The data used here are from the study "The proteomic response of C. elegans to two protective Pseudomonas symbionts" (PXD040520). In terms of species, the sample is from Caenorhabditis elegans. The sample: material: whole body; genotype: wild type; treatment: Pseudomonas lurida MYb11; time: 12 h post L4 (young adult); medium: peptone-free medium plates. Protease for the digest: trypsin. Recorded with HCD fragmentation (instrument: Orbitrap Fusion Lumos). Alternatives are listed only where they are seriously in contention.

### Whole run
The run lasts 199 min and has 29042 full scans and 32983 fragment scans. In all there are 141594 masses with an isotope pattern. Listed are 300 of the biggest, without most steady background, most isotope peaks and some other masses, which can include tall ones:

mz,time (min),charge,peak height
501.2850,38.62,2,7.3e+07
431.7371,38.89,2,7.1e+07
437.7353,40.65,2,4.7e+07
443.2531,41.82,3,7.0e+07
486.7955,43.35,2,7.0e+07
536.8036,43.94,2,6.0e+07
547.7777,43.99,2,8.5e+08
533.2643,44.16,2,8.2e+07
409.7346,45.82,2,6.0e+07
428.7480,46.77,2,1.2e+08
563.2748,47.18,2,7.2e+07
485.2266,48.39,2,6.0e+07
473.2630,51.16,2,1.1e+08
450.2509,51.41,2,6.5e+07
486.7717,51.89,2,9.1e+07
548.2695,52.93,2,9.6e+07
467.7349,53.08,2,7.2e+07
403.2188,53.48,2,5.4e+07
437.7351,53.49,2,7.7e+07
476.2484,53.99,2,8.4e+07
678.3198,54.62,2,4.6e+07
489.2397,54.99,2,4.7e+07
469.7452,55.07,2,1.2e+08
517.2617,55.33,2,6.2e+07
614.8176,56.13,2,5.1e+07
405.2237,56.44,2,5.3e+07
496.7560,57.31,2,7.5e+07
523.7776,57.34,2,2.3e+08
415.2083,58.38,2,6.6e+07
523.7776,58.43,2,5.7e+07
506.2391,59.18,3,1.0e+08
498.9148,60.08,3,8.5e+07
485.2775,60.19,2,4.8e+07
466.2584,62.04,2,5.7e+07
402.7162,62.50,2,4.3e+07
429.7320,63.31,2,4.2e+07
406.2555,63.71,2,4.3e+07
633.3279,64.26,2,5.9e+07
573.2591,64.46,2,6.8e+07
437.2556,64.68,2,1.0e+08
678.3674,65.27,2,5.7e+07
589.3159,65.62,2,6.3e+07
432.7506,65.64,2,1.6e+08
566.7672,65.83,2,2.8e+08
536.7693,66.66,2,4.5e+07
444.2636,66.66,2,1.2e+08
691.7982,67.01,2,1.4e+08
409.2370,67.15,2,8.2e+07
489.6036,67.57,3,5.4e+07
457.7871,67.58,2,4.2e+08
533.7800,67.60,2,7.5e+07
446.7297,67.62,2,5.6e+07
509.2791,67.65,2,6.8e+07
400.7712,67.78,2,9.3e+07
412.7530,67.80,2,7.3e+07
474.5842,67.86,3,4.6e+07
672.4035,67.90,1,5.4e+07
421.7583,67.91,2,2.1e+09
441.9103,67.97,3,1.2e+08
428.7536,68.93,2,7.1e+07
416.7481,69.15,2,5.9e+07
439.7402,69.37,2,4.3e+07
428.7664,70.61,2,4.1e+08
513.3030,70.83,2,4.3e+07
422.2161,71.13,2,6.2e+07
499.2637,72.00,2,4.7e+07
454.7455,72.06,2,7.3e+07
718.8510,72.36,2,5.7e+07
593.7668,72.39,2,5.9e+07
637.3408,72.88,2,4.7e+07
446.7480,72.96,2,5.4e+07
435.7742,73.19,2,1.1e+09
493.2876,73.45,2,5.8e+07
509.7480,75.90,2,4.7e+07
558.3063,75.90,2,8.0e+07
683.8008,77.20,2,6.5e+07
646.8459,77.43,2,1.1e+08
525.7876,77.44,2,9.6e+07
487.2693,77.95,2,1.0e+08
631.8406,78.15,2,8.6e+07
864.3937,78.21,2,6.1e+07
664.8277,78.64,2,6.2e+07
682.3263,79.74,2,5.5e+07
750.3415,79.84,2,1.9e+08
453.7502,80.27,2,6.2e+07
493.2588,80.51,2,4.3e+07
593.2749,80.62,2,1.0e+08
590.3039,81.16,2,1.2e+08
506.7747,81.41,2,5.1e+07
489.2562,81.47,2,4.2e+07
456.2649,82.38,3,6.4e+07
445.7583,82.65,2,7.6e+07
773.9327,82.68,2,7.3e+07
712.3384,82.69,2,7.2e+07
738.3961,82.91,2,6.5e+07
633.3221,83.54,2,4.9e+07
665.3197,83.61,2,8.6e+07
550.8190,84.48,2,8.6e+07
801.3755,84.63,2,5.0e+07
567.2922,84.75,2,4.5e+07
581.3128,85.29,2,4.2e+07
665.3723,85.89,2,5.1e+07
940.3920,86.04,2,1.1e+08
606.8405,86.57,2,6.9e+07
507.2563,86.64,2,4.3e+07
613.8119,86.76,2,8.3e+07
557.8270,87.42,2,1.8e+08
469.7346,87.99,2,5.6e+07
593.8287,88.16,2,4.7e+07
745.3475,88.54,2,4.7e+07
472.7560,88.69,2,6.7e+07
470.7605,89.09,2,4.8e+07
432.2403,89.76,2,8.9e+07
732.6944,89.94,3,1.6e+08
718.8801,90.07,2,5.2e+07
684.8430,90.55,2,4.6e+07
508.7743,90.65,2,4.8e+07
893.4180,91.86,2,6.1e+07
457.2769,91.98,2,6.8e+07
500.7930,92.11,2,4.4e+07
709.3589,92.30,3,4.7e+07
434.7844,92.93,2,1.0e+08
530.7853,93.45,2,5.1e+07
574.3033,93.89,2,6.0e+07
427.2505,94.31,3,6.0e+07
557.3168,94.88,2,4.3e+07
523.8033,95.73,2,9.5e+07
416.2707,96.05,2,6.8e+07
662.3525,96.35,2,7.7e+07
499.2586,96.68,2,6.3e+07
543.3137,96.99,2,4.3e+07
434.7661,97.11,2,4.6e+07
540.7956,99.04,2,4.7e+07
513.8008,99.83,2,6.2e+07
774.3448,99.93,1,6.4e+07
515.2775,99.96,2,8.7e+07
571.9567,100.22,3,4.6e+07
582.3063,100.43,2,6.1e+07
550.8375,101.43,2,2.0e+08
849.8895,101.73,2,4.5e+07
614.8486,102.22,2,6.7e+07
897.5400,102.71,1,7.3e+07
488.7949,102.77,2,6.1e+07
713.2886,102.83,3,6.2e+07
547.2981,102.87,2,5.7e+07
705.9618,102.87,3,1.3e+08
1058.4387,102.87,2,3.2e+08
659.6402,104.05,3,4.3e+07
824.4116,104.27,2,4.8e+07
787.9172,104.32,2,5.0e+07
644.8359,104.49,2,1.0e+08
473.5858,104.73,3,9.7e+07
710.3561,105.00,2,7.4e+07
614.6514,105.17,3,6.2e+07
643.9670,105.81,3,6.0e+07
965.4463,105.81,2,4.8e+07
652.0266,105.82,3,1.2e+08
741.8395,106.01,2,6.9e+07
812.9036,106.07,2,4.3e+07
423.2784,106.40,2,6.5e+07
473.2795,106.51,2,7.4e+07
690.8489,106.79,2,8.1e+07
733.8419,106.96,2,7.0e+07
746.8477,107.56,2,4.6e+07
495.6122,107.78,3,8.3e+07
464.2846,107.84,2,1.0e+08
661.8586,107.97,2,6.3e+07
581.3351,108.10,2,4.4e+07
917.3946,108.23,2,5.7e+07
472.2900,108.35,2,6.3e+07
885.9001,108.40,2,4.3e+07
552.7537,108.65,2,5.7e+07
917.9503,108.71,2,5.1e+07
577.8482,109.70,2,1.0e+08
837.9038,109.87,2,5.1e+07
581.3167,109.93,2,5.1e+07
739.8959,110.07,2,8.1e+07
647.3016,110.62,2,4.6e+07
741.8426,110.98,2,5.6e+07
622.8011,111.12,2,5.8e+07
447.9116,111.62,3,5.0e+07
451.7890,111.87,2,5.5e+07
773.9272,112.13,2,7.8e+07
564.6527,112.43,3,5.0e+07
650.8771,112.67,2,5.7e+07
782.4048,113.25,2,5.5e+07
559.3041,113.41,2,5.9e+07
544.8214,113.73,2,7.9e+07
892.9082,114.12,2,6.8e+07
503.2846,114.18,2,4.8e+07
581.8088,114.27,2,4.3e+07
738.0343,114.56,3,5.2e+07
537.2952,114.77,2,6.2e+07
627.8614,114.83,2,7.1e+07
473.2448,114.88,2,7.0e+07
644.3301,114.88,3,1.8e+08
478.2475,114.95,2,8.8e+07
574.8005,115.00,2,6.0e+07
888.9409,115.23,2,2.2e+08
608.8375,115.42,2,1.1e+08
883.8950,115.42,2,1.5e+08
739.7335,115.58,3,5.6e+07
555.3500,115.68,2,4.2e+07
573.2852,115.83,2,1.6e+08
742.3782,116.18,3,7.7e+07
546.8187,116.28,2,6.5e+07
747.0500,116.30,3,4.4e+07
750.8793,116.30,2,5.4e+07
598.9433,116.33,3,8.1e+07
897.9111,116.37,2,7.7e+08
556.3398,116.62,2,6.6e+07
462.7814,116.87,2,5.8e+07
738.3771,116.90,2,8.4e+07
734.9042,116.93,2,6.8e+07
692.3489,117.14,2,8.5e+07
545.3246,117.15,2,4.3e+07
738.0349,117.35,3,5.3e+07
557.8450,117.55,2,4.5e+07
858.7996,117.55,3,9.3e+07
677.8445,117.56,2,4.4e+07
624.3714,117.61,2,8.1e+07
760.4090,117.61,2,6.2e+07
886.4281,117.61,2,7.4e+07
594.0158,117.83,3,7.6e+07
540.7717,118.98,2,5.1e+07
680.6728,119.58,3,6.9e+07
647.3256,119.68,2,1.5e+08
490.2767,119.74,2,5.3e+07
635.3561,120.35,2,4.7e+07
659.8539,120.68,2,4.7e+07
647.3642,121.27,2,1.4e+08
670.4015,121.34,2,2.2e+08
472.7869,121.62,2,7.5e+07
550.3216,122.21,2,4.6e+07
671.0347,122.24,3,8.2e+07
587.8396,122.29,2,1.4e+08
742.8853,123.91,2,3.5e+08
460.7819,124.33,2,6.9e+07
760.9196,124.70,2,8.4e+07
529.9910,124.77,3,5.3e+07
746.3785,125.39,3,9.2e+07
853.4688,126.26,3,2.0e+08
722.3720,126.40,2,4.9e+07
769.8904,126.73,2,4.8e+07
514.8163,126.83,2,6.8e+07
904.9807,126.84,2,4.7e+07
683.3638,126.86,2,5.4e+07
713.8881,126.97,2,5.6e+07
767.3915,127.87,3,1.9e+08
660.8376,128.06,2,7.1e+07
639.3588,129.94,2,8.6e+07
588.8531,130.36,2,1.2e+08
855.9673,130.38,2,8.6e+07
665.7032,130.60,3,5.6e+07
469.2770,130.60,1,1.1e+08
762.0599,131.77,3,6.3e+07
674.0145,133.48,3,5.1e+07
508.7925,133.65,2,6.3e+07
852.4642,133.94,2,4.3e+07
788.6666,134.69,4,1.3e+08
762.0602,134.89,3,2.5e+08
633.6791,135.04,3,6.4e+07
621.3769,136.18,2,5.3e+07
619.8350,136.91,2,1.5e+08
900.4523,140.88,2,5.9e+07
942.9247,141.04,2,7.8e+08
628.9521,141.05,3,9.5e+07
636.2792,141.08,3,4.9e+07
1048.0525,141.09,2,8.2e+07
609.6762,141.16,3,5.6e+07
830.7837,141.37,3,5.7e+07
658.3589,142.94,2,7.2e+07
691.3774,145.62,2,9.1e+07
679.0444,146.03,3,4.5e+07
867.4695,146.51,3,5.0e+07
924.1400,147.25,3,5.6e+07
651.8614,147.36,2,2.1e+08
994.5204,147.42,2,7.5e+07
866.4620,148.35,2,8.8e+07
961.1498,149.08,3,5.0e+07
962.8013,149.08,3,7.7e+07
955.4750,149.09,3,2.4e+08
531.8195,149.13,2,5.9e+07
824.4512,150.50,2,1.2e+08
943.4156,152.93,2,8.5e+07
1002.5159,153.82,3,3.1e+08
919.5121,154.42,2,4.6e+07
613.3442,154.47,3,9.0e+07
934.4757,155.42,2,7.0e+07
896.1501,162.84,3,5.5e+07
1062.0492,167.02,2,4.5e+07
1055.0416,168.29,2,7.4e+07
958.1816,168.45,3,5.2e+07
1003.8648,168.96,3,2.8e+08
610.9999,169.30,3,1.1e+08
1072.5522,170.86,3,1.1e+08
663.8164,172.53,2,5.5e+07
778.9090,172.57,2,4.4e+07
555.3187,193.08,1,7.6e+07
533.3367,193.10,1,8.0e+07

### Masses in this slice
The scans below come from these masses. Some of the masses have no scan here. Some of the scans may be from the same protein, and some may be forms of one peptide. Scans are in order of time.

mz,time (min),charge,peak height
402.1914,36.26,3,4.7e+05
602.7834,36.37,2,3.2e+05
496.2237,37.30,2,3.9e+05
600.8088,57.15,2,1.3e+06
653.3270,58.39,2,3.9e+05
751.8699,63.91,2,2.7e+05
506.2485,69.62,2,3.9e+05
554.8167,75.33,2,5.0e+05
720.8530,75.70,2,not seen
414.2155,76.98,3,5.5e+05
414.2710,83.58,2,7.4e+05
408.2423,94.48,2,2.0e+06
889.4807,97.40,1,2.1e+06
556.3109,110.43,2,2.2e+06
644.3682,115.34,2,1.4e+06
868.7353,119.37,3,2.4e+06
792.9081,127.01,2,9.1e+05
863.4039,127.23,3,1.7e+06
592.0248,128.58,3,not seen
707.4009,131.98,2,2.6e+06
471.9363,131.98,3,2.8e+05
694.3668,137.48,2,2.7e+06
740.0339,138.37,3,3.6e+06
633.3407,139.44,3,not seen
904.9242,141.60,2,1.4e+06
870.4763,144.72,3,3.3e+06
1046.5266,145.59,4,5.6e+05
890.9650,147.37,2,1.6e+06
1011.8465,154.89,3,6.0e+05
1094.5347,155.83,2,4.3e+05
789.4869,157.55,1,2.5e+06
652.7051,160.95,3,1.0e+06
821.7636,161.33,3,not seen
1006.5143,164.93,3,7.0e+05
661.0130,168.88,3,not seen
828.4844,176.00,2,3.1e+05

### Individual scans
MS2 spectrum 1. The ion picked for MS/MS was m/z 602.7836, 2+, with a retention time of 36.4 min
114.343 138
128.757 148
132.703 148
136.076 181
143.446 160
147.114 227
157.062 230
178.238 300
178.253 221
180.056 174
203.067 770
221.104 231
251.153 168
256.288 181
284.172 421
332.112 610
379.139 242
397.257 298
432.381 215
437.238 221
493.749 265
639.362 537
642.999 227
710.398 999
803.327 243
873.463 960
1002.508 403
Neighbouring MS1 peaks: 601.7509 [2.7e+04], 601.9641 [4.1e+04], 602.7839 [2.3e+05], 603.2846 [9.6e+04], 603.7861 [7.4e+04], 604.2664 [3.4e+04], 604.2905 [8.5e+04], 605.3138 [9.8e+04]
Peak annotations: y1 at 147.114, y2 at 284.172, y3 at 397.257, y5 at 639.362, y6 at 710.398, y7 at 873.463, y7^2+ at 437.238, y8 at 1002.508, b2 at 203.067, b3 at 332.112, internal LH at 251.153, imm Y at 136.076
Top hit: SDEYANQLHK (firm, 99%)
Protein: Ribosome assembly factor mrt4 (CELE_F10E7.5, Q19302)

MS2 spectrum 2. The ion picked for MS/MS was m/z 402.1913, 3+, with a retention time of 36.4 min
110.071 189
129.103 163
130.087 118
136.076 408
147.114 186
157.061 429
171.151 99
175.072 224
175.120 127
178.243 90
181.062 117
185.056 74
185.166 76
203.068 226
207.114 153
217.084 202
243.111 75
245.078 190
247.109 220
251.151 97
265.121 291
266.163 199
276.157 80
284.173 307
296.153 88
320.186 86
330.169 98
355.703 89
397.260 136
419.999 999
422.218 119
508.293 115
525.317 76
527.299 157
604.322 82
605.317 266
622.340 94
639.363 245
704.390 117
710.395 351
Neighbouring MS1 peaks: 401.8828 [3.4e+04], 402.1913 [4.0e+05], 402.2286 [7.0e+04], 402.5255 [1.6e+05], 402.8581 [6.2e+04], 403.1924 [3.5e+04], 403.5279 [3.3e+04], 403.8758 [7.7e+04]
Same neutral mass as scan 1, at another charge and at about the same time. The peaks in common include that scan's b2, y1, y2, y3, y5 and y6.
Peak annotations: y1 at 147.114, y2 at 284.173, y3 at 397.260, y4 at 525.317, y5 at 639.363, y5^2+ at 320.186, y6 at 710.395, y6^2+ at 355.703, b2 at 203.068, y1-H2O at 129.103, y1-NH3 at 130.087, y2-H2O at 266.163, y4-NH3 at 508.293, y5-NH3 at 622.340, b2-H2O at 185.056, a2 at 175.072, imm H at 110.071, imm Y at 136.076
Top hit: SDEYANQLHK (firm, 99%)
Protein: Ribosome assembly factor mrt4 (CELE_F10E7.5, Q19302)

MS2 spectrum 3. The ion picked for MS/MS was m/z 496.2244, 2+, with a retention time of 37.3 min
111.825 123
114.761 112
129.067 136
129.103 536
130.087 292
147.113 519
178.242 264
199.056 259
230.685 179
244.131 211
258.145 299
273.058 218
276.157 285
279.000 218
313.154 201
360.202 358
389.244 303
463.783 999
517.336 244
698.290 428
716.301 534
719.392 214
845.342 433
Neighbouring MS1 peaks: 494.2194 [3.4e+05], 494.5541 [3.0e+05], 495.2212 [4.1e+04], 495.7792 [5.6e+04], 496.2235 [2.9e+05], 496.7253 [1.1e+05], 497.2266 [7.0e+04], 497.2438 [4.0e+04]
Peak annotations: y1 at 147.113, y2 at 276.157, y3 at 389.244, y4 at 517.336, y6 at 719.392, y6^2+ at 360.202, b2 at 273.058, b6 at 716.301, b7 at 845.342, y1-H2O at 129.103, y1-NH3 at 130.087, y2-H2O at 258.145, b6-H2O at 698.290, internal DK at 244.131
Top hit: C(+39.99)ESDKIEK (fair, 75%)
Protein: Valine--tRNA ligase (glp-4, Q9U1Q4), if the peptide is right

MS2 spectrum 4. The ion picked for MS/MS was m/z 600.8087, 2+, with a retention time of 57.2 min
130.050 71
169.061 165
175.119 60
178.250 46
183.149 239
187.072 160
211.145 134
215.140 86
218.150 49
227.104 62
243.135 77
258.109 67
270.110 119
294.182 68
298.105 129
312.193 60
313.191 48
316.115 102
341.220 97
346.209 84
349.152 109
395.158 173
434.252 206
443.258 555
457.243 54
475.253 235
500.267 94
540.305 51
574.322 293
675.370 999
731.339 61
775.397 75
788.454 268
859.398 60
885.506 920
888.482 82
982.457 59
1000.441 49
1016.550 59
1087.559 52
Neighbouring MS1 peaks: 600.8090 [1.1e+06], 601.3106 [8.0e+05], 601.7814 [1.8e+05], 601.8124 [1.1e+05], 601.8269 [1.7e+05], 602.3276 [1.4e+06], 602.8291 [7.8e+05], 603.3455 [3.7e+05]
Peak annotations: y2 at 218.150, y3 at 346.209, y4 at 475.253, y5 at 574.322, y6 at 675.370, y7 at 788.454, y8 at 885.506, y8^2+ at 443.258, b2 at 187.072, b3 at 316.115, y4-H2O at 457.243, y8-H2O^2+ at 434.252, b2-H2O at 169.061, b3-H2O at 298.105, b4-H2O at 395.158, internal PL-CO at 183.149, internal PL at 211.145, internal LT at 215.140, internal EP at 227.104, internal EQ at 258.109, internal PLT-H2O at 294.182, internal PLT at 312.193, internal PLTVE at 540.305
Top hit: EGEPLTVEQAK (firm, 99%)
Protein: Ribosome assembly factor mrt4 (CELE_F10E7.5, Q19302)

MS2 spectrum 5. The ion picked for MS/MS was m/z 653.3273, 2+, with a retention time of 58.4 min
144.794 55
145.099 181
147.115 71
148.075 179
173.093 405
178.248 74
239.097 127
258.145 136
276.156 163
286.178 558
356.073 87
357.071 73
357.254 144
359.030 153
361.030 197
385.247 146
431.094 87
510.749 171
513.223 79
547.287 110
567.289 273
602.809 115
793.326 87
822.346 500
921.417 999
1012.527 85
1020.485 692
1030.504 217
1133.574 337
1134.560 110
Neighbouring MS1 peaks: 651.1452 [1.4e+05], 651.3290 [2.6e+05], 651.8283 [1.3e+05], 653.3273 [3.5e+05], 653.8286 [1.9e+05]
Peak annotations: no ion series assigned
Top hit: unknown

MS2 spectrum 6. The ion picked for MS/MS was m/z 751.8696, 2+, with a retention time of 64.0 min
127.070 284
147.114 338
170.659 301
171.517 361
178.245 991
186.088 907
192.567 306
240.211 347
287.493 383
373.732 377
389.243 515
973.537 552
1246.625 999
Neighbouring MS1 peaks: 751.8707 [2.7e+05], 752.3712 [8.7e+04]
Peak annotations: y1 at 147.114, y3 at 389.243, y8 at 973.537, y11 at 1246.625, b2 at 186.088
Top hit: ANAGSEENEVIIEK (good, 90%)
Protein: Sentrin-specific protease (ulp-1, Q09353)

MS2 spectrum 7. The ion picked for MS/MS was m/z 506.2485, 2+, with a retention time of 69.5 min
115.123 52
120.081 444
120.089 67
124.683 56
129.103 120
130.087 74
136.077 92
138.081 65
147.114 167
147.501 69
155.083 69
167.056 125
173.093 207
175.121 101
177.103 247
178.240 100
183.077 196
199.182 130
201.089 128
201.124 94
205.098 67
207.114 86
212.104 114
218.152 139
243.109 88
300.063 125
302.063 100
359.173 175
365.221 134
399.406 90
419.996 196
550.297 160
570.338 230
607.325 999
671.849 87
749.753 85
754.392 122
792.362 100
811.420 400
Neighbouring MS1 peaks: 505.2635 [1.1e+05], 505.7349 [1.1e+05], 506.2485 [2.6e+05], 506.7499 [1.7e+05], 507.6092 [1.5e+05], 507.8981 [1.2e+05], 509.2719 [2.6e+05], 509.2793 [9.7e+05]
Peak annotations: y1 at 147.114, y2 at 218.152, y3 at 365.221, y5 at 550.297, y6 at 607.325, y7 at 754.392, y8 at 811.420, b2 at 201.089, y1-H2O at 129.103, y1-NH3 at 130.087, y2-NH3 at 201.124, b2-H2O at 183.077, a2 at 173.093, internal GF-CO at 177.103, internal GF at 205.098, internal GGQ at 243.109, imm F at 120.081
Top hit: EAGFGGQFAK (firm, 99%)
Protein: Probable maleylacetoacetate isomerase (gst-42, Q18938)

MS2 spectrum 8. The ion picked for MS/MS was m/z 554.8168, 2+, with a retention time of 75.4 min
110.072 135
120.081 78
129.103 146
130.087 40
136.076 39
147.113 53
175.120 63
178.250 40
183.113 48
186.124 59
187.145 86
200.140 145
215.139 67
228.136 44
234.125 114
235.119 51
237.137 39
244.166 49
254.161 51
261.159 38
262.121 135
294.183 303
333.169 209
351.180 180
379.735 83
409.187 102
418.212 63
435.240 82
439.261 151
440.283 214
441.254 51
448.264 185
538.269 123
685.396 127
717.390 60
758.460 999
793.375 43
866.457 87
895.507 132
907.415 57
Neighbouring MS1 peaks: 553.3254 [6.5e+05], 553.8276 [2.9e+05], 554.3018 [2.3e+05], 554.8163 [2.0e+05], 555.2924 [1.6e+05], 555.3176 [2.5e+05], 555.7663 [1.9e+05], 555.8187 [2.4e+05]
Peak annotations: y1 at 175.120, y3 at 435.240, y6 at 758.460, y6^2+ at 379.735, y7^2+ at 448.264, b3 at 351.180, y3-NH3 at 418.212, b3-H2O at 333.169, a2 at 186.124, internal HP at 235.119, internal VH at 237.137, imm H at 110.072, imm Y at 136.076
Top hit: NVHPIIPYR (firm, 99%)
Protein: Uncharacterized protein Y92H12BR.3 (Y92H12BR.3, Q9BPN8)

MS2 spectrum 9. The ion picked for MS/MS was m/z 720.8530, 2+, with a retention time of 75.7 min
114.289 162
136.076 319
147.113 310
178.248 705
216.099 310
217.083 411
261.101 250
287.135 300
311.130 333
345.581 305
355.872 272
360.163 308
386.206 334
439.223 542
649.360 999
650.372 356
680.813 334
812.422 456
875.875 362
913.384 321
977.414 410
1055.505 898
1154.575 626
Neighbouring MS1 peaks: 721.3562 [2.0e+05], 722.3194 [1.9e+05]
Peak annotations: y1 at 147.113, y3 at 439.223, y5 at 649.360, y6 at 812.422, y8 at 1055.505, y9 at 1154.575, b3 at 287.135, b4 at 386.206, internal SQ at 216.099, imm Y at 136.076
Top hit: ASQVDQYPIYEK (firm, 99%)
Protein: Putative acid phosphatase 11 (pho-11, Q09451)

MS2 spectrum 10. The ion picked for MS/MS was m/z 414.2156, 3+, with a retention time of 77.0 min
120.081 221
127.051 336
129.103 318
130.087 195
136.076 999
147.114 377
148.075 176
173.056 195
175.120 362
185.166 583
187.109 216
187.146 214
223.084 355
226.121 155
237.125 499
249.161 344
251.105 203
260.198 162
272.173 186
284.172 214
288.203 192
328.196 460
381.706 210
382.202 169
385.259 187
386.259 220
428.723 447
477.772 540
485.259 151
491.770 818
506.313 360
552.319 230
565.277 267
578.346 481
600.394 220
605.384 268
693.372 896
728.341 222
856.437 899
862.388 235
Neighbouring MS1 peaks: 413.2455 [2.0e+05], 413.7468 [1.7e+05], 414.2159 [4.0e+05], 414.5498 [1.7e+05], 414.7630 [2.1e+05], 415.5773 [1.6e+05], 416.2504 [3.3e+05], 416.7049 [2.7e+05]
Peak annotations: y1 at 147.114, y4 at 578.346, y5 at 693.372, y6 at 856.437, y6^2+ at 428.723, y7^2+ at 485.259, b2 at 173.056, y1-H2O at 129.103, y1-NH3 at 130.087, imm F at 120.081, imm Y at 136.076
Top hit: GDVIYDQFRK (firm, 99%)
Protein: Valine--tRNA ligase (glp-4, Q9U1Q4)

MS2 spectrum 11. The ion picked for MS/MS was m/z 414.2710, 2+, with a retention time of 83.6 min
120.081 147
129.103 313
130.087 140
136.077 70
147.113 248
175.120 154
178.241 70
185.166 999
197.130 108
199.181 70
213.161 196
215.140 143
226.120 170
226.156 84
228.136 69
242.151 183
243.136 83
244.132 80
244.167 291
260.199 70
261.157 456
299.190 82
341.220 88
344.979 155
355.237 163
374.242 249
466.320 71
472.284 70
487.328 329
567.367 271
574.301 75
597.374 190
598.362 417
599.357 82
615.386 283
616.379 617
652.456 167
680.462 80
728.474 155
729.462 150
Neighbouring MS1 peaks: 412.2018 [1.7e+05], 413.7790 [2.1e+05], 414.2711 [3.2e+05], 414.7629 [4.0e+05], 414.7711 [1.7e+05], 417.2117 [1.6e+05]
Peak annotations: y1 at 147.113, y2 at 261.157, y3 at 374.242, y4 at 487.328, y4^2+ at 244.167, y5 at 615.386, y6 at 728.474, b2 at 213.161, b3 at 341.220, y1-H2O at 129.103, y1-NH3 at 130.087, y2-NH3 at 244.132, y5-NH3 at 598.362, a2 at 185.166, internal LN at 228.136, internal LQ at 242.151, internal LQL at 355.237
Top hit: VLQLLNK (firm, 98%)
Protein: Probable maleylacetoacetate isomerase (gst-42, Q18938)

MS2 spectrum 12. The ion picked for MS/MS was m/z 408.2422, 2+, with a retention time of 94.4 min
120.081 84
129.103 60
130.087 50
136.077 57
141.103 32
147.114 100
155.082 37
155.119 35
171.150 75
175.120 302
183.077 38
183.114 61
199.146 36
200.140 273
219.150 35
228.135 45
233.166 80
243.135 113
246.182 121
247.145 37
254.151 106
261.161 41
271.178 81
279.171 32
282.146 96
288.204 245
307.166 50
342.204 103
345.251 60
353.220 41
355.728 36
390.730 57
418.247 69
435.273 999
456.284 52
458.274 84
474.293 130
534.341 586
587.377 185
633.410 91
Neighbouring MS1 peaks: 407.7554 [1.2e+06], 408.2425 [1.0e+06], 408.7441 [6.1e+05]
Peak annotations: no ion series assigned
Top hit: no reliable match

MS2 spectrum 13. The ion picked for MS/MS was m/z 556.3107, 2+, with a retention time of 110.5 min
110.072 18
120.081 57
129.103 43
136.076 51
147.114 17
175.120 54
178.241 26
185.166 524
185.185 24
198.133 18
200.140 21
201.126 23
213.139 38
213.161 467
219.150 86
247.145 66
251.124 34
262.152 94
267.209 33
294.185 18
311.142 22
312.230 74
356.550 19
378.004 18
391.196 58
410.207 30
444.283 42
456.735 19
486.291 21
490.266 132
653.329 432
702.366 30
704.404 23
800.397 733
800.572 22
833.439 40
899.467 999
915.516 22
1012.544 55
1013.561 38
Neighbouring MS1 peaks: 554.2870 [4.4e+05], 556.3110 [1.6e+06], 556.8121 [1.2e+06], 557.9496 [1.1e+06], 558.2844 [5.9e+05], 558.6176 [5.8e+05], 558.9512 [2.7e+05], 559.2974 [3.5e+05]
Peak annotations: y1 at 175.120, y2 at 262.152, y3 at 391.196, y4 at 490.266, y5 at 653.329, y6 at 800.397, y7 at 899.467, y8 at 1012.544, b2 at 213.161, b3 at 312.230, a2 at 185.166, internal VF-CO at 219.150, internal VF at 247.145, internal FY at 311.142, internal VFY at 410.207, imm F at 120.081, imm Y at 136.076
Top hit: VIVFYVESR (firm, 99%)
Protein: Uncharacterized protein Y92H12BR.3 (Y92H12BR.3, Q9BPN8)

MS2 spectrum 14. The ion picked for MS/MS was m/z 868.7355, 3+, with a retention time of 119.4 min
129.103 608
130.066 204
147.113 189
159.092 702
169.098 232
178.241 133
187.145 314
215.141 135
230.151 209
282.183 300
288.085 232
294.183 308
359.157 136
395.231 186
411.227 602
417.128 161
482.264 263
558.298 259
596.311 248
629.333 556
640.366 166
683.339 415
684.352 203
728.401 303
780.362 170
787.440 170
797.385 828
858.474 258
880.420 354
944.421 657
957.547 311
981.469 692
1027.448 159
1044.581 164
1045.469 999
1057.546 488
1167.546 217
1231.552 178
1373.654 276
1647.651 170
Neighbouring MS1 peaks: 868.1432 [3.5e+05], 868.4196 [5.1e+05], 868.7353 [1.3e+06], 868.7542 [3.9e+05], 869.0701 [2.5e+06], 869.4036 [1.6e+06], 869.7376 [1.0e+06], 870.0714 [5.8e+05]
Peak annotations: y1 at 147.113, y2 at 294.183, y3 at 395.231, y4 at 482.264, y5 at 596.311, y6 at 683.339, y7 at 797.385, y8 at 944.421, y9 at 1045.469, y10 at 1231.552, y14 at 1647.651, b2 at 230.151, b6 at 640.366, b7 at 787.440, b8 at 858.474, b9 at 957.547, b13 at 1373.654, y1-H2O at 129.103, y8-CH4SO at 880.420, y9-CH4SO at 981.469, y9-H2O at 1027.448, y10-CH4SO at 1167.546, internal PA at 169.098, internal PAL at 282.183, internal N(+0.98)GD at 288.085, internal PALE at 411.227, internal N(+0.98)GDE at 417.128, internal PALEF at 558.298, internal PALEFA at 629.333, imm W at 159.092
Top hit: TKPALEFAVN(+0.98)GDEWTM(+15.99)NSNSTFK (good, 95%)
Protein: Fatty acid-binding protein homolog 9 (lbp-9, Q965W1)

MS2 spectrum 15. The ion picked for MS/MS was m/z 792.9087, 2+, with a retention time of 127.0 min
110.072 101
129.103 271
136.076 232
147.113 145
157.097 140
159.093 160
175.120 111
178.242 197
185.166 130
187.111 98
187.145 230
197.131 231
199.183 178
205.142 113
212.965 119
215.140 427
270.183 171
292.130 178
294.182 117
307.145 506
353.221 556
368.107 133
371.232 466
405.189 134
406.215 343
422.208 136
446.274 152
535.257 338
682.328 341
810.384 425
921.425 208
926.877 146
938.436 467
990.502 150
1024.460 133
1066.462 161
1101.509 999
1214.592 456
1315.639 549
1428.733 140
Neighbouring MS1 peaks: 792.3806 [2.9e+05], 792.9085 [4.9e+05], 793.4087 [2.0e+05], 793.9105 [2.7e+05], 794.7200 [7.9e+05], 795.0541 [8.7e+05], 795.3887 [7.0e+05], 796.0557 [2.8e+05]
Peak annotations: y1 at 147.113, y2 at 307.145, y3 at 406.215, y4 at 535.257, y5 at 682.328, y6 at 810.384, y7 at 938.436, y8 at 1101.509, y9 at 1214.592, y10 at 1315.639, y11 at 1428.733, b2 at 157.097, b3 at 270.183, b4 at 371.232, y7-NH3 at 921.425, b4-H2O at 353.221, a2 at 129.103, internal IT-CO at 187.145, internal IT-H2O at 197.131, internal IT at 215.140, internal YQ at 292.130, imm Y at 136.076
Top hit: GVITLYQQFEVC(+57.02)K (firm, 99%)
Protein: Ribosome assembly factor mrt4 (CELE_F10E7.5, Q19302)

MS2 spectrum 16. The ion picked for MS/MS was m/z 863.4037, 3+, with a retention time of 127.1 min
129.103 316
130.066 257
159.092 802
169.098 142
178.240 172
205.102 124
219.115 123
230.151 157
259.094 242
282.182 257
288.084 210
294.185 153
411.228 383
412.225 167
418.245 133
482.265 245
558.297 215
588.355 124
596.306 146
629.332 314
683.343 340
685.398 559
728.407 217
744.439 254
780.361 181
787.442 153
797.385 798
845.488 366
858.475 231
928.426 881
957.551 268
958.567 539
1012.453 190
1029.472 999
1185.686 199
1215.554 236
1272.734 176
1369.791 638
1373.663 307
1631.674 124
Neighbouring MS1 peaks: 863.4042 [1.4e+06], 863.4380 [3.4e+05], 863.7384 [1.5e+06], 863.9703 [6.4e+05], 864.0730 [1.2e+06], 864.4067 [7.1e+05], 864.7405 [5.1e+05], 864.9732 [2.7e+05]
Compared with scan 14, the neutral mass is about 16.00 Da lighter. The peaks in common include that scan's b8, b9, b13, y2, y4, y5, y6 and y7. Moved by the same mass: scan 14's y8 to 928.426, y9 to 1029.472, y10 to 1215.554, y14 to 1631.674.
Peak annotations: y2 at 294.185, y4 at 482.265, y5 at 596.306, y6 at 683.343, y7 at 797.385, y8 at 928.426, y9 at 1029.472, y10 at 1215.554, y14 at 1631.674, b2 at 230.151, b7 at 787.442, b8 at 858.475, b9 at 957.551, b13 at 1373.663, y1-H2O at 129.103, y7-NH3 at 780.361, y9-NH3 at 1012.453, internal PA at 169.098, internal FA at 219.115, internal PAL at 282.182, internal N(+0.98)GD at 288.084, internal PALE at 411.228, internal PALEF at 558.297, internal PALEFA at 629.332, imm W at 159.092
Top hit: TKPALEFAVN(+0.98)GDEWTMNSNSTFK (good, 95%)
Protein: Fatty acid-binding protein homolog 9 (lbp-9, Q965W1)

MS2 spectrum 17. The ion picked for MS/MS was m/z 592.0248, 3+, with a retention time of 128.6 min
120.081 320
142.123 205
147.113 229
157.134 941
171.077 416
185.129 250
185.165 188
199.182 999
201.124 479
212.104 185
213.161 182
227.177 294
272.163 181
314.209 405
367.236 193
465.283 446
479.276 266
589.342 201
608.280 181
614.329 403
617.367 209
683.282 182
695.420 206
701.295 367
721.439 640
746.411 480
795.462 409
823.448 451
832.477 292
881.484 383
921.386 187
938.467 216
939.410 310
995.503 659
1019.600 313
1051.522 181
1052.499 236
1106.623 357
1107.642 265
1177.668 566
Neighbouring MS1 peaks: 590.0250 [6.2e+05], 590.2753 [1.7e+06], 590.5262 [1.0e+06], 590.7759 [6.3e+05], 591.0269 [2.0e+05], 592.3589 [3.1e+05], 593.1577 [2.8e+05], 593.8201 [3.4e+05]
Peak annotations: y1 at 147.113, y6 at 721.439, y9 at 1019.600, y10 at 1106.623, y11 at 1177.668, y11^2+ at 589.342, y13^2+ at 695.420, y15^2+ at 795.462, b2 at 185.129, b3 at 272.163, y7-NH3 at 832.477, b4-H2O at 367.236, a2 at 157.134, internal ISL at 314.209
Top hit: AISLLVASGIQPLHNLK (firm, 99%)
Protein: Probable maleylacetoacetate isomerase (gst-42, Q18938)

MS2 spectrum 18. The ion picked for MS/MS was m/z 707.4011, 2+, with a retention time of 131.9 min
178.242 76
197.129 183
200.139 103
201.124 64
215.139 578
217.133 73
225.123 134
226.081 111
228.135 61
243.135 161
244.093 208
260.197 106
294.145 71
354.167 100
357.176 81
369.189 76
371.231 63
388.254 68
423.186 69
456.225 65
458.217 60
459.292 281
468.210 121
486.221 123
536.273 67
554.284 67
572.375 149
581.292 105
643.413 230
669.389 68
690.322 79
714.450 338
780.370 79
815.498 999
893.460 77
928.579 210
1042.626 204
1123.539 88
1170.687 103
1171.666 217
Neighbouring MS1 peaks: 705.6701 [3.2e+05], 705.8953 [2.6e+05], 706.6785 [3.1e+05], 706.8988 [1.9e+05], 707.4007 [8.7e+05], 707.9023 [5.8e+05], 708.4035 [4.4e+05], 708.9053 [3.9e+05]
Peak annotations: y2 at 260.197, y3 at 388.254, y4 at 459.292, y5 at 572.375, y6 at 643.413, y7 at 714.450, y8 at 815.498, y9 at 928.579, y10 at 1042.626, y11 at 1171.666, b2 at 243.135, b4 at 486.221, y3-NH3 at 371.231, b2-H2O at 225.123, b3-H2O at 354.167, b4-H2O at 468.210, b5-H2O at 581.292, a2 at 215.139, internal NI-CO at 200.139, internal EN-H2O at 226.081, internal NI at 228.135, internal EN at 244.093, internal IEN at 357.176
Top hit: EIENITAAIAQLK (firm, 99%)
Protein: Valine--tRNA ligase (glp-4, Q9U1Q4)

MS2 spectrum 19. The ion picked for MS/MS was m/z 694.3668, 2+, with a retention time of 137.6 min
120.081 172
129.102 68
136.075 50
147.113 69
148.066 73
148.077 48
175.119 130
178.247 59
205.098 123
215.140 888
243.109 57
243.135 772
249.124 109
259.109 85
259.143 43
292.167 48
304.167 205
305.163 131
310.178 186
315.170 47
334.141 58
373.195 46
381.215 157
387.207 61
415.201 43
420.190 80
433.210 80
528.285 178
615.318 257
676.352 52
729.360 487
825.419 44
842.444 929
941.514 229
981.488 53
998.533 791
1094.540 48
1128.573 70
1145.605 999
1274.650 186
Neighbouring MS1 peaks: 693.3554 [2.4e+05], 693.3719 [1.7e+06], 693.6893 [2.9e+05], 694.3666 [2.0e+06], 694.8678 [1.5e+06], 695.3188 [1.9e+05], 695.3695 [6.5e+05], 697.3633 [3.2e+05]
Peak annotations: y1 at 147.113, y2 at 310.178, y3 at 381.215, y4 at 528.285, y5 at 615.318, y6 at 729.360, y7 at 842.444, y8 at 941.514, y9 at 998.533, y10 at 1145.605, y11 at 1274.650, b2 at 243.135, y1-H2O at 129.102, y2-H2O at 292.167, y7-NH3 at 825.419, y10-NH3 at 1128.573, a2 at 215.140, internal FG at 205.098, internal FGV at 304.167, internal LNS at 315.170, internal EFG at 334.141, internal NSFA at 420.190, internal EFGV at 433.210, imm F at 120.081, imm Y at 136.075
Top hit: IEFGVLNSFAYK (firm, 99%)
Protein: Valine--tRNA ligase (glp-4, Q9U1Q4)

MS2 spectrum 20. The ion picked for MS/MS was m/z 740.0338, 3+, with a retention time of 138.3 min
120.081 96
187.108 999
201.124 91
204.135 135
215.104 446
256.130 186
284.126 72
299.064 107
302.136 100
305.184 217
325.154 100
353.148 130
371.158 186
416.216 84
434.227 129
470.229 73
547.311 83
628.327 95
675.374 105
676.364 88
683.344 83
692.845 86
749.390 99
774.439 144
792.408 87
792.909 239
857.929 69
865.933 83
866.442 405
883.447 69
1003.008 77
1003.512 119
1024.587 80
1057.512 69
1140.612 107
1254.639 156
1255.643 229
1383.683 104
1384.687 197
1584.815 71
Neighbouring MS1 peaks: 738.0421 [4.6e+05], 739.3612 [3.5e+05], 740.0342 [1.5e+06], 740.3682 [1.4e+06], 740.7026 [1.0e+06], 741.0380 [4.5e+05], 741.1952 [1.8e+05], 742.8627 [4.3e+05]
Peak annotations: y2 at 204.135, y3 at 305.184, y4 at 434.227, y5 at 547.311, y6 at 675.374, y7 at 774.439, y9 at 1024.587, y11 at 1254.639, y12 at 1383.683, y14^2+ at 792.408, y15^2+ at 865.933, b2 at 215.104, b3 at 302.136, y4-H2O at 416.216, y12-H2O^2+ at 683.344, b3-H2O at 284.126, b4-H2O at 371.158, b5-H2O at 470.229, a2 at 187.108, internal SI at 201.124, imm F at 120.081, y11 iso1 at 1255.643
Top hit: DVSSVFSIEN(+0.98)DHLVQIETGK (good, 95%)
Protein: Fatty acid-binding protein homolog 9 (lbp-9, Q965W1)

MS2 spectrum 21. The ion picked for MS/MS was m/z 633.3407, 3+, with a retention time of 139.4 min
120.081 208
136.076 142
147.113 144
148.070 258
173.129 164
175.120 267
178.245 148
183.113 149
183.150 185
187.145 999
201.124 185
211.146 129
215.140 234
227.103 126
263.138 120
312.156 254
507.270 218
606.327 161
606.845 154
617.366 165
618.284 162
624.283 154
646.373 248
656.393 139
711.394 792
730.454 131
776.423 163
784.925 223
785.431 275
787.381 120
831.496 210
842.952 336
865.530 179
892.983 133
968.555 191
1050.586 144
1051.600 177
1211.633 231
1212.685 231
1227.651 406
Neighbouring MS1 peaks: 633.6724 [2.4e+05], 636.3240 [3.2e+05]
Peak annotations: y1 at 175.120, y5 at 617.366, y6 at 730.454, y7 at 831.496, y8 at 968.555, y10 at 1211.633, y10^2+ at 606.327, y12^2+ at 711.394, y13^2+ at 784.925, b2 at 201.124, y13-NH3^2+ at 776.423, b2-H2O at 183.113, b3-H2O at 312.156, a2 at 173.129, imm F at 120.081, y13^2+ iso1 at 785.431
Top hit: LSEFPINEHTISELIR (firm, 99%)
Protein: PHD-type domain-containing protein (CELE_F53H1.4, O45075)

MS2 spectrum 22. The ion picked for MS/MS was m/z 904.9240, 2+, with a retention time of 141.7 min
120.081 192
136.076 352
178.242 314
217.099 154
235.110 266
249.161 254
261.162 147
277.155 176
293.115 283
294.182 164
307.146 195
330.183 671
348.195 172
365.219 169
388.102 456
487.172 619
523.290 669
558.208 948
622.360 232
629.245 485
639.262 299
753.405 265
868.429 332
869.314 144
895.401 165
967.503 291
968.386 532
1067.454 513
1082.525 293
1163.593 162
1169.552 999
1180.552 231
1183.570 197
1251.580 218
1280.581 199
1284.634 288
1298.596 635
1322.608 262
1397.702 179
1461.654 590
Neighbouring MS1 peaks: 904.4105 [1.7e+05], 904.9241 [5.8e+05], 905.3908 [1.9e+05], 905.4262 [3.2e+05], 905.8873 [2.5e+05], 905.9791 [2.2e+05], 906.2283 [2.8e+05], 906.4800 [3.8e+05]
Peak annotations: y2 at 294.182, y3 at 365.219, y5 at 523.290, y6 at 622.360, y7 at 753.405, y8 at 868.429, y9 at 967.503, y10 at 1082.525, y11 at 1169.552, y12 at 1298.596, y13 at 1461.654, b2 at 235.110, b3 at 348.195, y2-NH3 at 277.155, y12-H2O at 1280.581, b2-H2O at 217.099, b3-H2O at 330.183, internal YE at 293.115, imm F at 120.081, imm Y at 136.076
Top hit: FSLYESDVDMVGTAFK (firm, 99%)
Protein: Uncharacterized protein Y92H12BR.3 (Y92H12BR.3, Q9BPN8)

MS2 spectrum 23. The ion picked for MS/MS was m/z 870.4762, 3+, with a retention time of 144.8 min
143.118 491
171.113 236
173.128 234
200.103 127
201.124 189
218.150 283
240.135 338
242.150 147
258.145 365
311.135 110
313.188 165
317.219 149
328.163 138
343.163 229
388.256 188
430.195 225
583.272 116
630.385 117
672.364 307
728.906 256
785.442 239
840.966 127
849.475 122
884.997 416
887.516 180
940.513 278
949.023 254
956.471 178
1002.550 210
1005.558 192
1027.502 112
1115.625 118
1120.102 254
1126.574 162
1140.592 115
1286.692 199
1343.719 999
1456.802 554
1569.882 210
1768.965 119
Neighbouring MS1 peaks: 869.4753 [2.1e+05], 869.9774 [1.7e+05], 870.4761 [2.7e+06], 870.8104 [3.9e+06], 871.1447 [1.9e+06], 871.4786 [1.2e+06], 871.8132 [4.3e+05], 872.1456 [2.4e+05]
Peak annotations: y2 at 218.150, y3 at 317.219, y4 at 388.256, y6 at 630.385, y8 at 887.516, y9 at 1002.550, y10 at 1115.625, y12 at 1286.692, y13 at 1343.719, y13^2+ at 672.364, y14 at 1456.802, y14^2+ at 728.906, y15 at 1569.882, y15^2+ at 785.442, y16^2+ at 849.475, y17 at 1768.965, y17^2+ at 884.997, y18^2+ at 949.023, y19^2+ at 1005.558, y21^2+ at 1120.102, b2 at 171.113, b3 at 258.145, y2-NH3 at 201.124, y16-NH3^2+ at 840.966, y18-NH3^2+ at 940.513, b3-H2O at 240.135, b6-NH3 at 583.272, a2 at 143.118, internal QA at 200.103, internal LQ at 242.150, internal LQA at 313.188, internal QAQ at 328.163, internal LND at 343.163, internal SLND at 430.195
Top hit: GISLNDLQAQLLGGNLDEKEIAVAK (firm, 99%)
Protein: Valine--tRNA ligase (glp-4, Q9U1Q4)

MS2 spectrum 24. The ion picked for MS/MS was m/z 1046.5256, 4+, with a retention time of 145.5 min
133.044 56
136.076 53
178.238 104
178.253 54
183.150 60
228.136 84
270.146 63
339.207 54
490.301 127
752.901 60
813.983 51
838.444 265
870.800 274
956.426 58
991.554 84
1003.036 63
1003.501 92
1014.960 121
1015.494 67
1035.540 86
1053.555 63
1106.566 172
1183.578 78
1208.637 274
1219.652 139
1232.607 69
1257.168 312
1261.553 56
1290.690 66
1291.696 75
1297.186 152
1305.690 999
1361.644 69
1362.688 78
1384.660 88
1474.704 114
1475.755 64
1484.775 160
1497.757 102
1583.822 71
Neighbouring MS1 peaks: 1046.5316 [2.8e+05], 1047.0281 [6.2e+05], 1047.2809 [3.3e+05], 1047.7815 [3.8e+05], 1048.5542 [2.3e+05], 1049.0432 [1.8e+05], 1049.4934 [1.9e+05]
Peak annotations: y4 at 490.301, y9 at 1035.540, y10 at 1106.566, y11 at 1219.652, y12 at 1290.690, y14 at 1484.775, y15 at 1583.822, y19^2+ at 1003.036, y20^2+ at 1053.555, y23^2+ at 1208.637, y24^2+ at 1257.168, y24^3+ at 838.444, y25^2+ at 1305.690, y25^3+ at 870.800, b2 at 228.136, y25-NH3^2+ at 1297.186, imm C(cam) at 133.044, y12 iso1 at 1291.696
Top hit: LNPGSNPADSFTVC(+57.02)IPPPNVTGNLHVGHALATTVEDTITR (good, 90%)
Protein: Valine--tRNA ligase (glp-4, Q9U1Q4)

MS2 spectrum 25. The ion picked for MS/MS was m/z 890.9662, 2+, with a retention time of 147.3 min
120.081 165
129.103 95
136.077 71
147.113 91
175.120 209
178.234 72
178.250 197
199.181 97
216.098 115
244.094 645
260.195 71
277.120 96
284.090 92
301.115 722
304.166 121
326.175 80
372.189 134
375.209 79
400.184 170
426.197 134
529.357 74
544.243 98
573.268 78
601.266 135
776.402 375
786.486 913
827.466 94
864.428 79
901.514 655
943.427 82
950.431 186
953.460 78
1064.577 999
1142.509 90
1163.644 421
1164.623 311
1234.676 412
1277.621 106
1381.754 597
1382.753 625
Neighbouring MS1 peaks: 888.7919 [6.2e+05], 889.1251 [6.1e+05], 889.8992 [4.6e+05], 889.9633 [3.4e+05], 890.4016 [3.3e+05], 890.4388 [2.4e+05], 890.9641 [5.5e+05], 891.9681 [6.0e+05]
Peak annotations: no ion series assigned
Top hit: no reliable match

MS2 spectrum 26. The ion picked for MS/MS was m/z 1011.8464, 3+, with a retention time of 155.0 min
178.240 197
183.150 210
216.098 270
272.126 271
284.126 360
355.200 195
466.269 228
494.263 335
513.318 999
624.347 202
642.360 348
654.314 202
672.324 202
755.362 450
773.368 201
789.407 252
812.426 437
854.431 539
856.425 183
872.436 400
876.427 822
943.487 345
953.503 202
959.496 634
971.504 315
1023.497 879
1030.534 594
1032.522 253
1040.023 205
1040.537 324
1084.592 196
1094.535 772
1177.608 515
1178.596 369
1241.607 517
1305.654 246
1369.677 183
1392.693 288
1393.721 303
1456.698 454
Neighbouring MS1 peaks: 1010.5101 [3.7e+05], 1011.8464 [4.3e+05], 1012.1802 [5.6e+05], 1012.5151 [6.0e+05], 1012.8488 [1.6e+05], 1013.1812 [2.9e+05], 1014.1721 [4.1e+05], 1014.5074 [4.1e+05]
Peak annotations: y4 at 513.318, y5 at 642.360, y6 at 789.407, y7 at 876.427, y8 at 1023.497, y9 at 1094.535, y10 at 1241.607, y11 at 1369.677, y12 at 1456.698, b3 at 272.126, b7 at 672.324, b8 at 773.368, b9 at 872.436, b10 at 971.504, b11 at 1084.592, y5-H2O at 624.347, y7-CH4SO at 812.426, y8-CH4SO at 959.496, y9-CH4SO at 1030.534, y10-CH4SO at 1177.608, y12-CH4SO at 1392.693, b7-H2O at 654.314, b8-H2O at 755.362, b9-H2O at 854.431, b10-H2O at 953.503, internal SQ at 216.098, internal PEG at 284.126, internal GPIS at 355.200, internal PEGPI at 494.263
Top hit: VGDVATETVVLPEGPISQFAFSM(+15.99)EPQLR (firm, 99%)
Protein: Ribosome assembly factor mrt4 (CELE_F10E7.5, Q19302)

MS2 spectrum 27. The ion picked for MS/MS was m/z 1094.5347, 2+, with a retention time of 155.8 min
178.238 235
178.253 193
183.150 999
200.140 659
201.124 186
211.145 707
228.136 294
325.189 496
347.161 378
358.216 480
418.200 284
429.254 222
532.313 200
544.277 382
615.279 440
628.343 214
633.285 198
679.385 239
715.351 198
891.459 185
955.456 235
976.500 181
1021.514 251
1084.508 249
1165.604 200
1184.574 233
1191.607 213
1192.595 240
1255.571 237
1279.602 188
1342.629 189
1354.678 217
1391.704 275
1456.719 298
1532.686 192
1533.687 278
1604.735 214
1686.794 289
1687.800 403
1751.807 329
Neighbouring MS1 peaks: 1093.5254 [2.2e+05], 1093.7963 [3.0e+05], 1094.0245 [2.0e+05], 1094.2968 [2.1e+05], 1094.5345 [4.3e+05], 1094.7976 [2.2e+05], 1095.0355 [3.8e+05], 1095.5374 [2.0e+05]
Peak annotations: y6 at 532.313, y7 at 679.385, y9 at 955.456, y10 at 1084.508, y14 at 1532.686, b2 at 228.136, b3 at 325.189, y9-CH4SO at 891.459, a2 at 200.140, internal PIF at 358.216, internal PIFA at 429.254, internal PIFAD at 544.277, y14 iso1 at 1533.687
Top hit: NLPIFADSFVEM(+15.99)EFGTGAVK (good, 90%)
Protein: Valine--tRNA ligase (glp-4, Q9U1Q4)

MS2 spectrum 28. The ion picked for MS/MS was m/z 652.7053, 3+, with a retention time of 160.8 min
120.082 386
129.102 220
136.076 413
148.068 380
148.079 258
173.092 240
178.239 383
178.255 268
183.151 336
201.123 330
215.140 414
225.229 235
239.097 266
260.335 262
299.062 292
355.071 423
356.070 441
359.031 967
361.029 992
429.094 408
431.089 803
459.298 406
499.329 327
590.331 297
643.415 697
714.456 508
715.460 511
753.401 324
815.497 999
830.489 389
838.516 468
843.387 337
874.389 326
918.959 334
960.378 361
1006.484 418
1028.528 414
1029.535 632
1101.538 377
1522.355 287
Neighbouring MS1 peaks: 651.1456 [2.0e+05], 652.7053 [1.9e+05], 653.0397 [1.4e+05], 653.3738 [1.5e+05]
Compared with scan 18, this peptide measures about 542.31 Da heavier. Recurring here: that scan's y4, y6, y7 and y8. Shifted by that mass: scan 18's b4 to 1028.528 (b9 here).
Peak annotations: y4 at 459.298, y6 at 643.415, y7 at 714.456, y8 at 815.497, b2 at 173.092, b9 at 1028.528, y1-H2O at 129.102
Top hit: ATLEKEIENITAAIAQLK (good, 90%)
Protein: Valine--tRNA ligase (glp-4, Q9U1Q4)

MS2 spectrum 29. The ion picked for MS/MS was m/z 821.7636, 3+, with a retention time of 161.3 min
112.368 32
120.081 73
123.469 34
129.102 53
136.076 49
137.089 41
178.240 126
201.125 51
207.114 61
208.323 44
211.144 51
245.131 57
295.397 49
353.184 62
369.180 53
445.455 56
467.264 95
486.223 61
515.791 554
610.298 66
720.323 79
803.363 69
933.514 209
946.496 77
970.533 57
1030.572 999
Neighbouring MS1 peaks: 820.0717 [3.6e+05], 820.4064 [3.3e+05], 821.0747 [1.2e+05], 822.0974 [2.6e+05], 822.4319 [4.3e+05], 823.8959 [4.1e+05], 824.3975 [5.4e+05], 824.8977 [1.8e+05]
Peak annotations: y5 at 610.298, y8 at 933.514, y8^2+ at 467.264, y9 at 1030.572, y9^2+ at 515.791, b7 at 720.323, y18-H2O^2+ at 970.533, b8-H2O at 803.363, a2 at 207.114, internal VT at 201.125, internal IP at 211.144, imm Y at 136.076
Top hit: YAVGDDVTIADLSIPPLIYSANR (tentative, 60%)
Protein: Probable maleylacetoacetate isomerase (gst-42, Q18938), if the peptide is right

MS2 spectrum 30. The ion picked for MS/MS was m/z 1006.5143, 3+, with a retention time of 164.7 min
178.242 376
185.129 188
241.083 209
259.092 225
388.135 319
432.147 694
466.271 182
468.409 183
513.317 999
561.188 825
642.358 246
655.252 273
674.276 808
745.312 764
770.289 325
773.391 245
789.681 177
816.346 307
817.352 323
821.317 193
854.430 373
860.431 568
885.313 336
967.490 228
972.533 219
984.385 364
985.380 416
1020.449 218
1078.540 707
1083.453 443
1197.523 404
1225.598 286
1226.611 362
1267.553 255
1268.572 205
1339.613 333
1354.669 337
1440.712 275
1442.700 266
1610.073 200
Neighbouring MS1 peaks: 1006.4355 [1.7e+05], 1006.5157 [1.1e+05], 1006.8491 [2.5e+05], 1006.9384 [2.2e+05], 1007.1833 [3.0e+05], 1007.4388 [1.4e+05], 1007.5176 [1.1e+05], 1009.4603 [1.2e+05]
Compared with scan 26, this peptide measures about 16.00 Da lighter. Recurring here: that scan's y4 and y5. Shifted by that mass: scan 26's y7 to 860.431, y9 to 1078.540, y10 to 1225.598, y12 to 1440.712.
Peak annotations: y4 at 513.317, y5 at 642.358, y6 at 773.391, y7 at 860.431, y9 at 1078.540, y10 at 1225.598, y12 at 1440.712, y15^2+ at 854.430, y17^2+ at 967.490, y10 iso1 at 1226.611
Top hit: VGDVATETVVLPEGPISQFAFSMEPQLR (good, 90%)
Protein: Ribosome assembly factor mrt4 (CELE_F10E7.5, Q19302)

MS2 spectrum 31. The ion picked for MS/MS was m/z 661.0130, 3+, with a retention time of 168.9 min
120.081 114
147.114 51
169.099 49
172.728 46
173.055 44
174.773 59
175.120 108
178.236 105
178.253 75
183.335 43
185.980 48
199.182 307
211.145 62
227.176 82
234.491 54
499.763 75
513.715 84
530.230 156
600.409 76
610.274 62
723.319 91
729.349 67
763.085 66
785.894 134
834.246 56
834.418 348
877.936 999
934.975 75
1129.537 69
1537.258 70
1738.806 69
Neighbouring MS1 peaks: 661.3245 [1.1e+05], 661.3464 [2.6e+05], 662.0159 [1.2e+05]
Peak annotations: y1 at 175.120, y11^2+ at 729.349, y12^2+ at 785.894, y13^2+ at 834.418, y14^2+ at 877.936, b2 at 227.176, a2 at 199.182, internal PL at 211.145, imm F at 120.081
Top hit: LISPLMPFISEELWQR plus a sodium ion in place of a proton (+21.982 Da), site not determined (tentative, 40%)
Protein: Valine--tRNA ligase (glp-4, Q9U1Q4), if the peptide is right

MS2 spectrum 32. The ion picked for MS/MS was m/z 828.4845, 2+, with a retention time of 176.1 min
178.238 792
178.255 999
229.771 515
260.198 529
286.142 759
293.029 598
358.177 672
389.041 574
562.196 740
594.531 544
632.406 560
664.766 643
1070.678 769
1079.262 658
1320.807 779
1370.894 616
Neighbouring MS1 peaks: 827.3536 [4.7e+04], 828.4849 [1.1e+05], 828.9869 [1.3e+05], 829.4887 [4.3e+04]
Peak annotations: y2 at 260.198, y10 at 1070.678, b3 at 358.177
Top hit: (-17.03)-QFVVEGLTALEILLK (tentative, 60%)
Protein: Probable maleylacetoacetate isomerase (gst-42, Q18938), if the peptide is right

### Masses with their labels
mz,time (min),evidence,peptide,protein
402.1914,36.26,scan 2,SDEYANQLHK,Ribosome assembly factor mrt4 (Q19302)
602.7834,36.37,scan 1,SDEYANQLHK,Ribosome assembly factor mrt4 (Q19302)
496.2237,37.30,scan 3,C(+39.99)ESDKIEK (uncertain),"glp-4, if the peptide is right"
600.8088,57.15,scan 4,EGEPLTVEQAK,Ribosome assembly factor mrt4 (Q19302)
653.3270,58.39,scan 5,unknown,-
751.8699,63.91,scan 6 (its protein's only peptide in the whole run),ANAGSEENEVIIEK,ulp-1 (rests on one peptide)
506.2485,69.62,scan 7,EAGFGGQFAK,gst-42
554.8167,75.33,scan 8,NVHPIIPYR,Y92H12BR.3
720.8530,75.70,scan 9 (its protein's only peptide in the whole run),ASQVDQYPIYEK,pho-11 (rests on one peptide)
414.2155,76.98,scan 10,GDVIYDQFRK,glp-4
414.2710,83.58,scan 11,VLQLLNK,gst-42
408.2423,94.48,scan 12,unknown,-
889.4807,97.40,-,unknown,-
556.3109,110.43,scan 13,VIVFYVESR,Y92H12BR.3
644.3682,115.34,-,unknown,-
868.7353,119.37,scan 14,TKPALEFAVN(+0.98)GDEWTM(+15.99)NSNSTFK,lbp-9
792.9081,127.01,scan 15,GVITLYQQFEVC(+57.02)K,Ribosome assembly factor mrt4 (Q19302)
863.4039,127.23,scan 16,TKPALEFAVN(+0.98)GDEWTMNSNSTFK,lbp-9
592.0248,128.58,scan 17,AISLLVASGIQPLHNLK,gst-42
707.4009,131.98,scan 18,EIENITAAIAQLK,glp-4
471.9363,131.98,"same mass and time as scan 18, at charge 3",EIENITAAIAQLK,glp-4
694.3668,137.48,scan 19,IEFGVLNSFAYK,glp-4
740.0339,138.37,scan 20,DVSSVFSIEN(+0.98)DHLVQIETGK,lbp-9
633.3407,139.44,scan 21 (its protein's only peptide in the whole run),LSEFPINEHTISELIR,PHD-type domain-containing protein (O45075) (rests on one peptide)
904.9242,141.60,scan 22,FSLYESDVDMVGTAFK,Y92H12BR.3
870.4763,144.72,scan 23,GISLNDLQAQLLGGNLDEKEIAVAK,glp-4
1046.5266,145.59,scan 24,LNPGSNPADSFTVC(+57.02)IPPPNVTGNLHVGHALATTVEDTITR,glp-4
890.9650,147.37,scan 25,unknown,-
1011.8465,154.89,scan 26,VGDVATETVVLPEGPISQFAFSM(+15.99)EPQLR,Ribosome assembly factor mrt4 (Q19302)
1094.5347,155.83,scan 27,NLPIFADSFVEM(+15.99)EFGTGAVK,glp-4
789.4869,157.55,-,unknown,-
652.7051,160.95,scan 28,ATLEKEIENITAAIAQLK,glp-4
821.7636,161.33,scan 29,YAVGDDVTIADLSIPPLIYSANR (uncertain),"gst-42, if the peptide is right"
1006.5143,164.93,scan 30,VGDVATETVVLPEGPISQFAFSMEPQLR,Ribosome assembly factor mrt4 (Q19302)
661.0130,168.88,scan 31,"LISPLMPFISEELWQR plus a sodium ion in place of a proton (+21.982 Da), site not determined (only a guess)","glp-4, if the peptide is right"
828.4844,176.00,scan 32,(-17.03)-QFVVEGLTALEILLK (uncertain),"gst-42, if the peptide is right"

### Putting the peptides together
- Scans 1, 2, 4, 15, 26 and 30: 4 peptides of Ribosome assembly factor mrt4 (CELE_F10E7.5, Q19302). These scans cover residues 83-92, 128-155 and 166-189 of its 220 residues.
- Scans 7, 11 and 17: 3 peptides of Probable maleylacetoacetate isomerase (gst-42, Q18938). These scans cover residues 98-121 and 123-132 of its 214 residues. Scans 29 and 32 may belong here too.
- Scans 8, 13 and 22: 3 peptides of Uncharacterized protein Y92H12BR.3 (Y92H12BR.3, Q9BPN8). These scans cover residues 376-391 and 495-512 of its 637 residues.
- Scans 10, 18, 19, 23, 24, 27 and 28: 7 peptides of Valine--tRNA ligase (glp-4, Q9U1Q4). These scans cover residues 110-149, 207-216, 293-304, 354-373, 659-683 and 1030-1047 of its 1050 residues. Scans 3 and 31 may belong here too.
- Scans 14, 16 and 20: 2 peptides of Fatty acid-binding protein homolog 9 (lbp-9, Q965W1). These scans cover residues 54-76 and 97-116 of its 152 residues.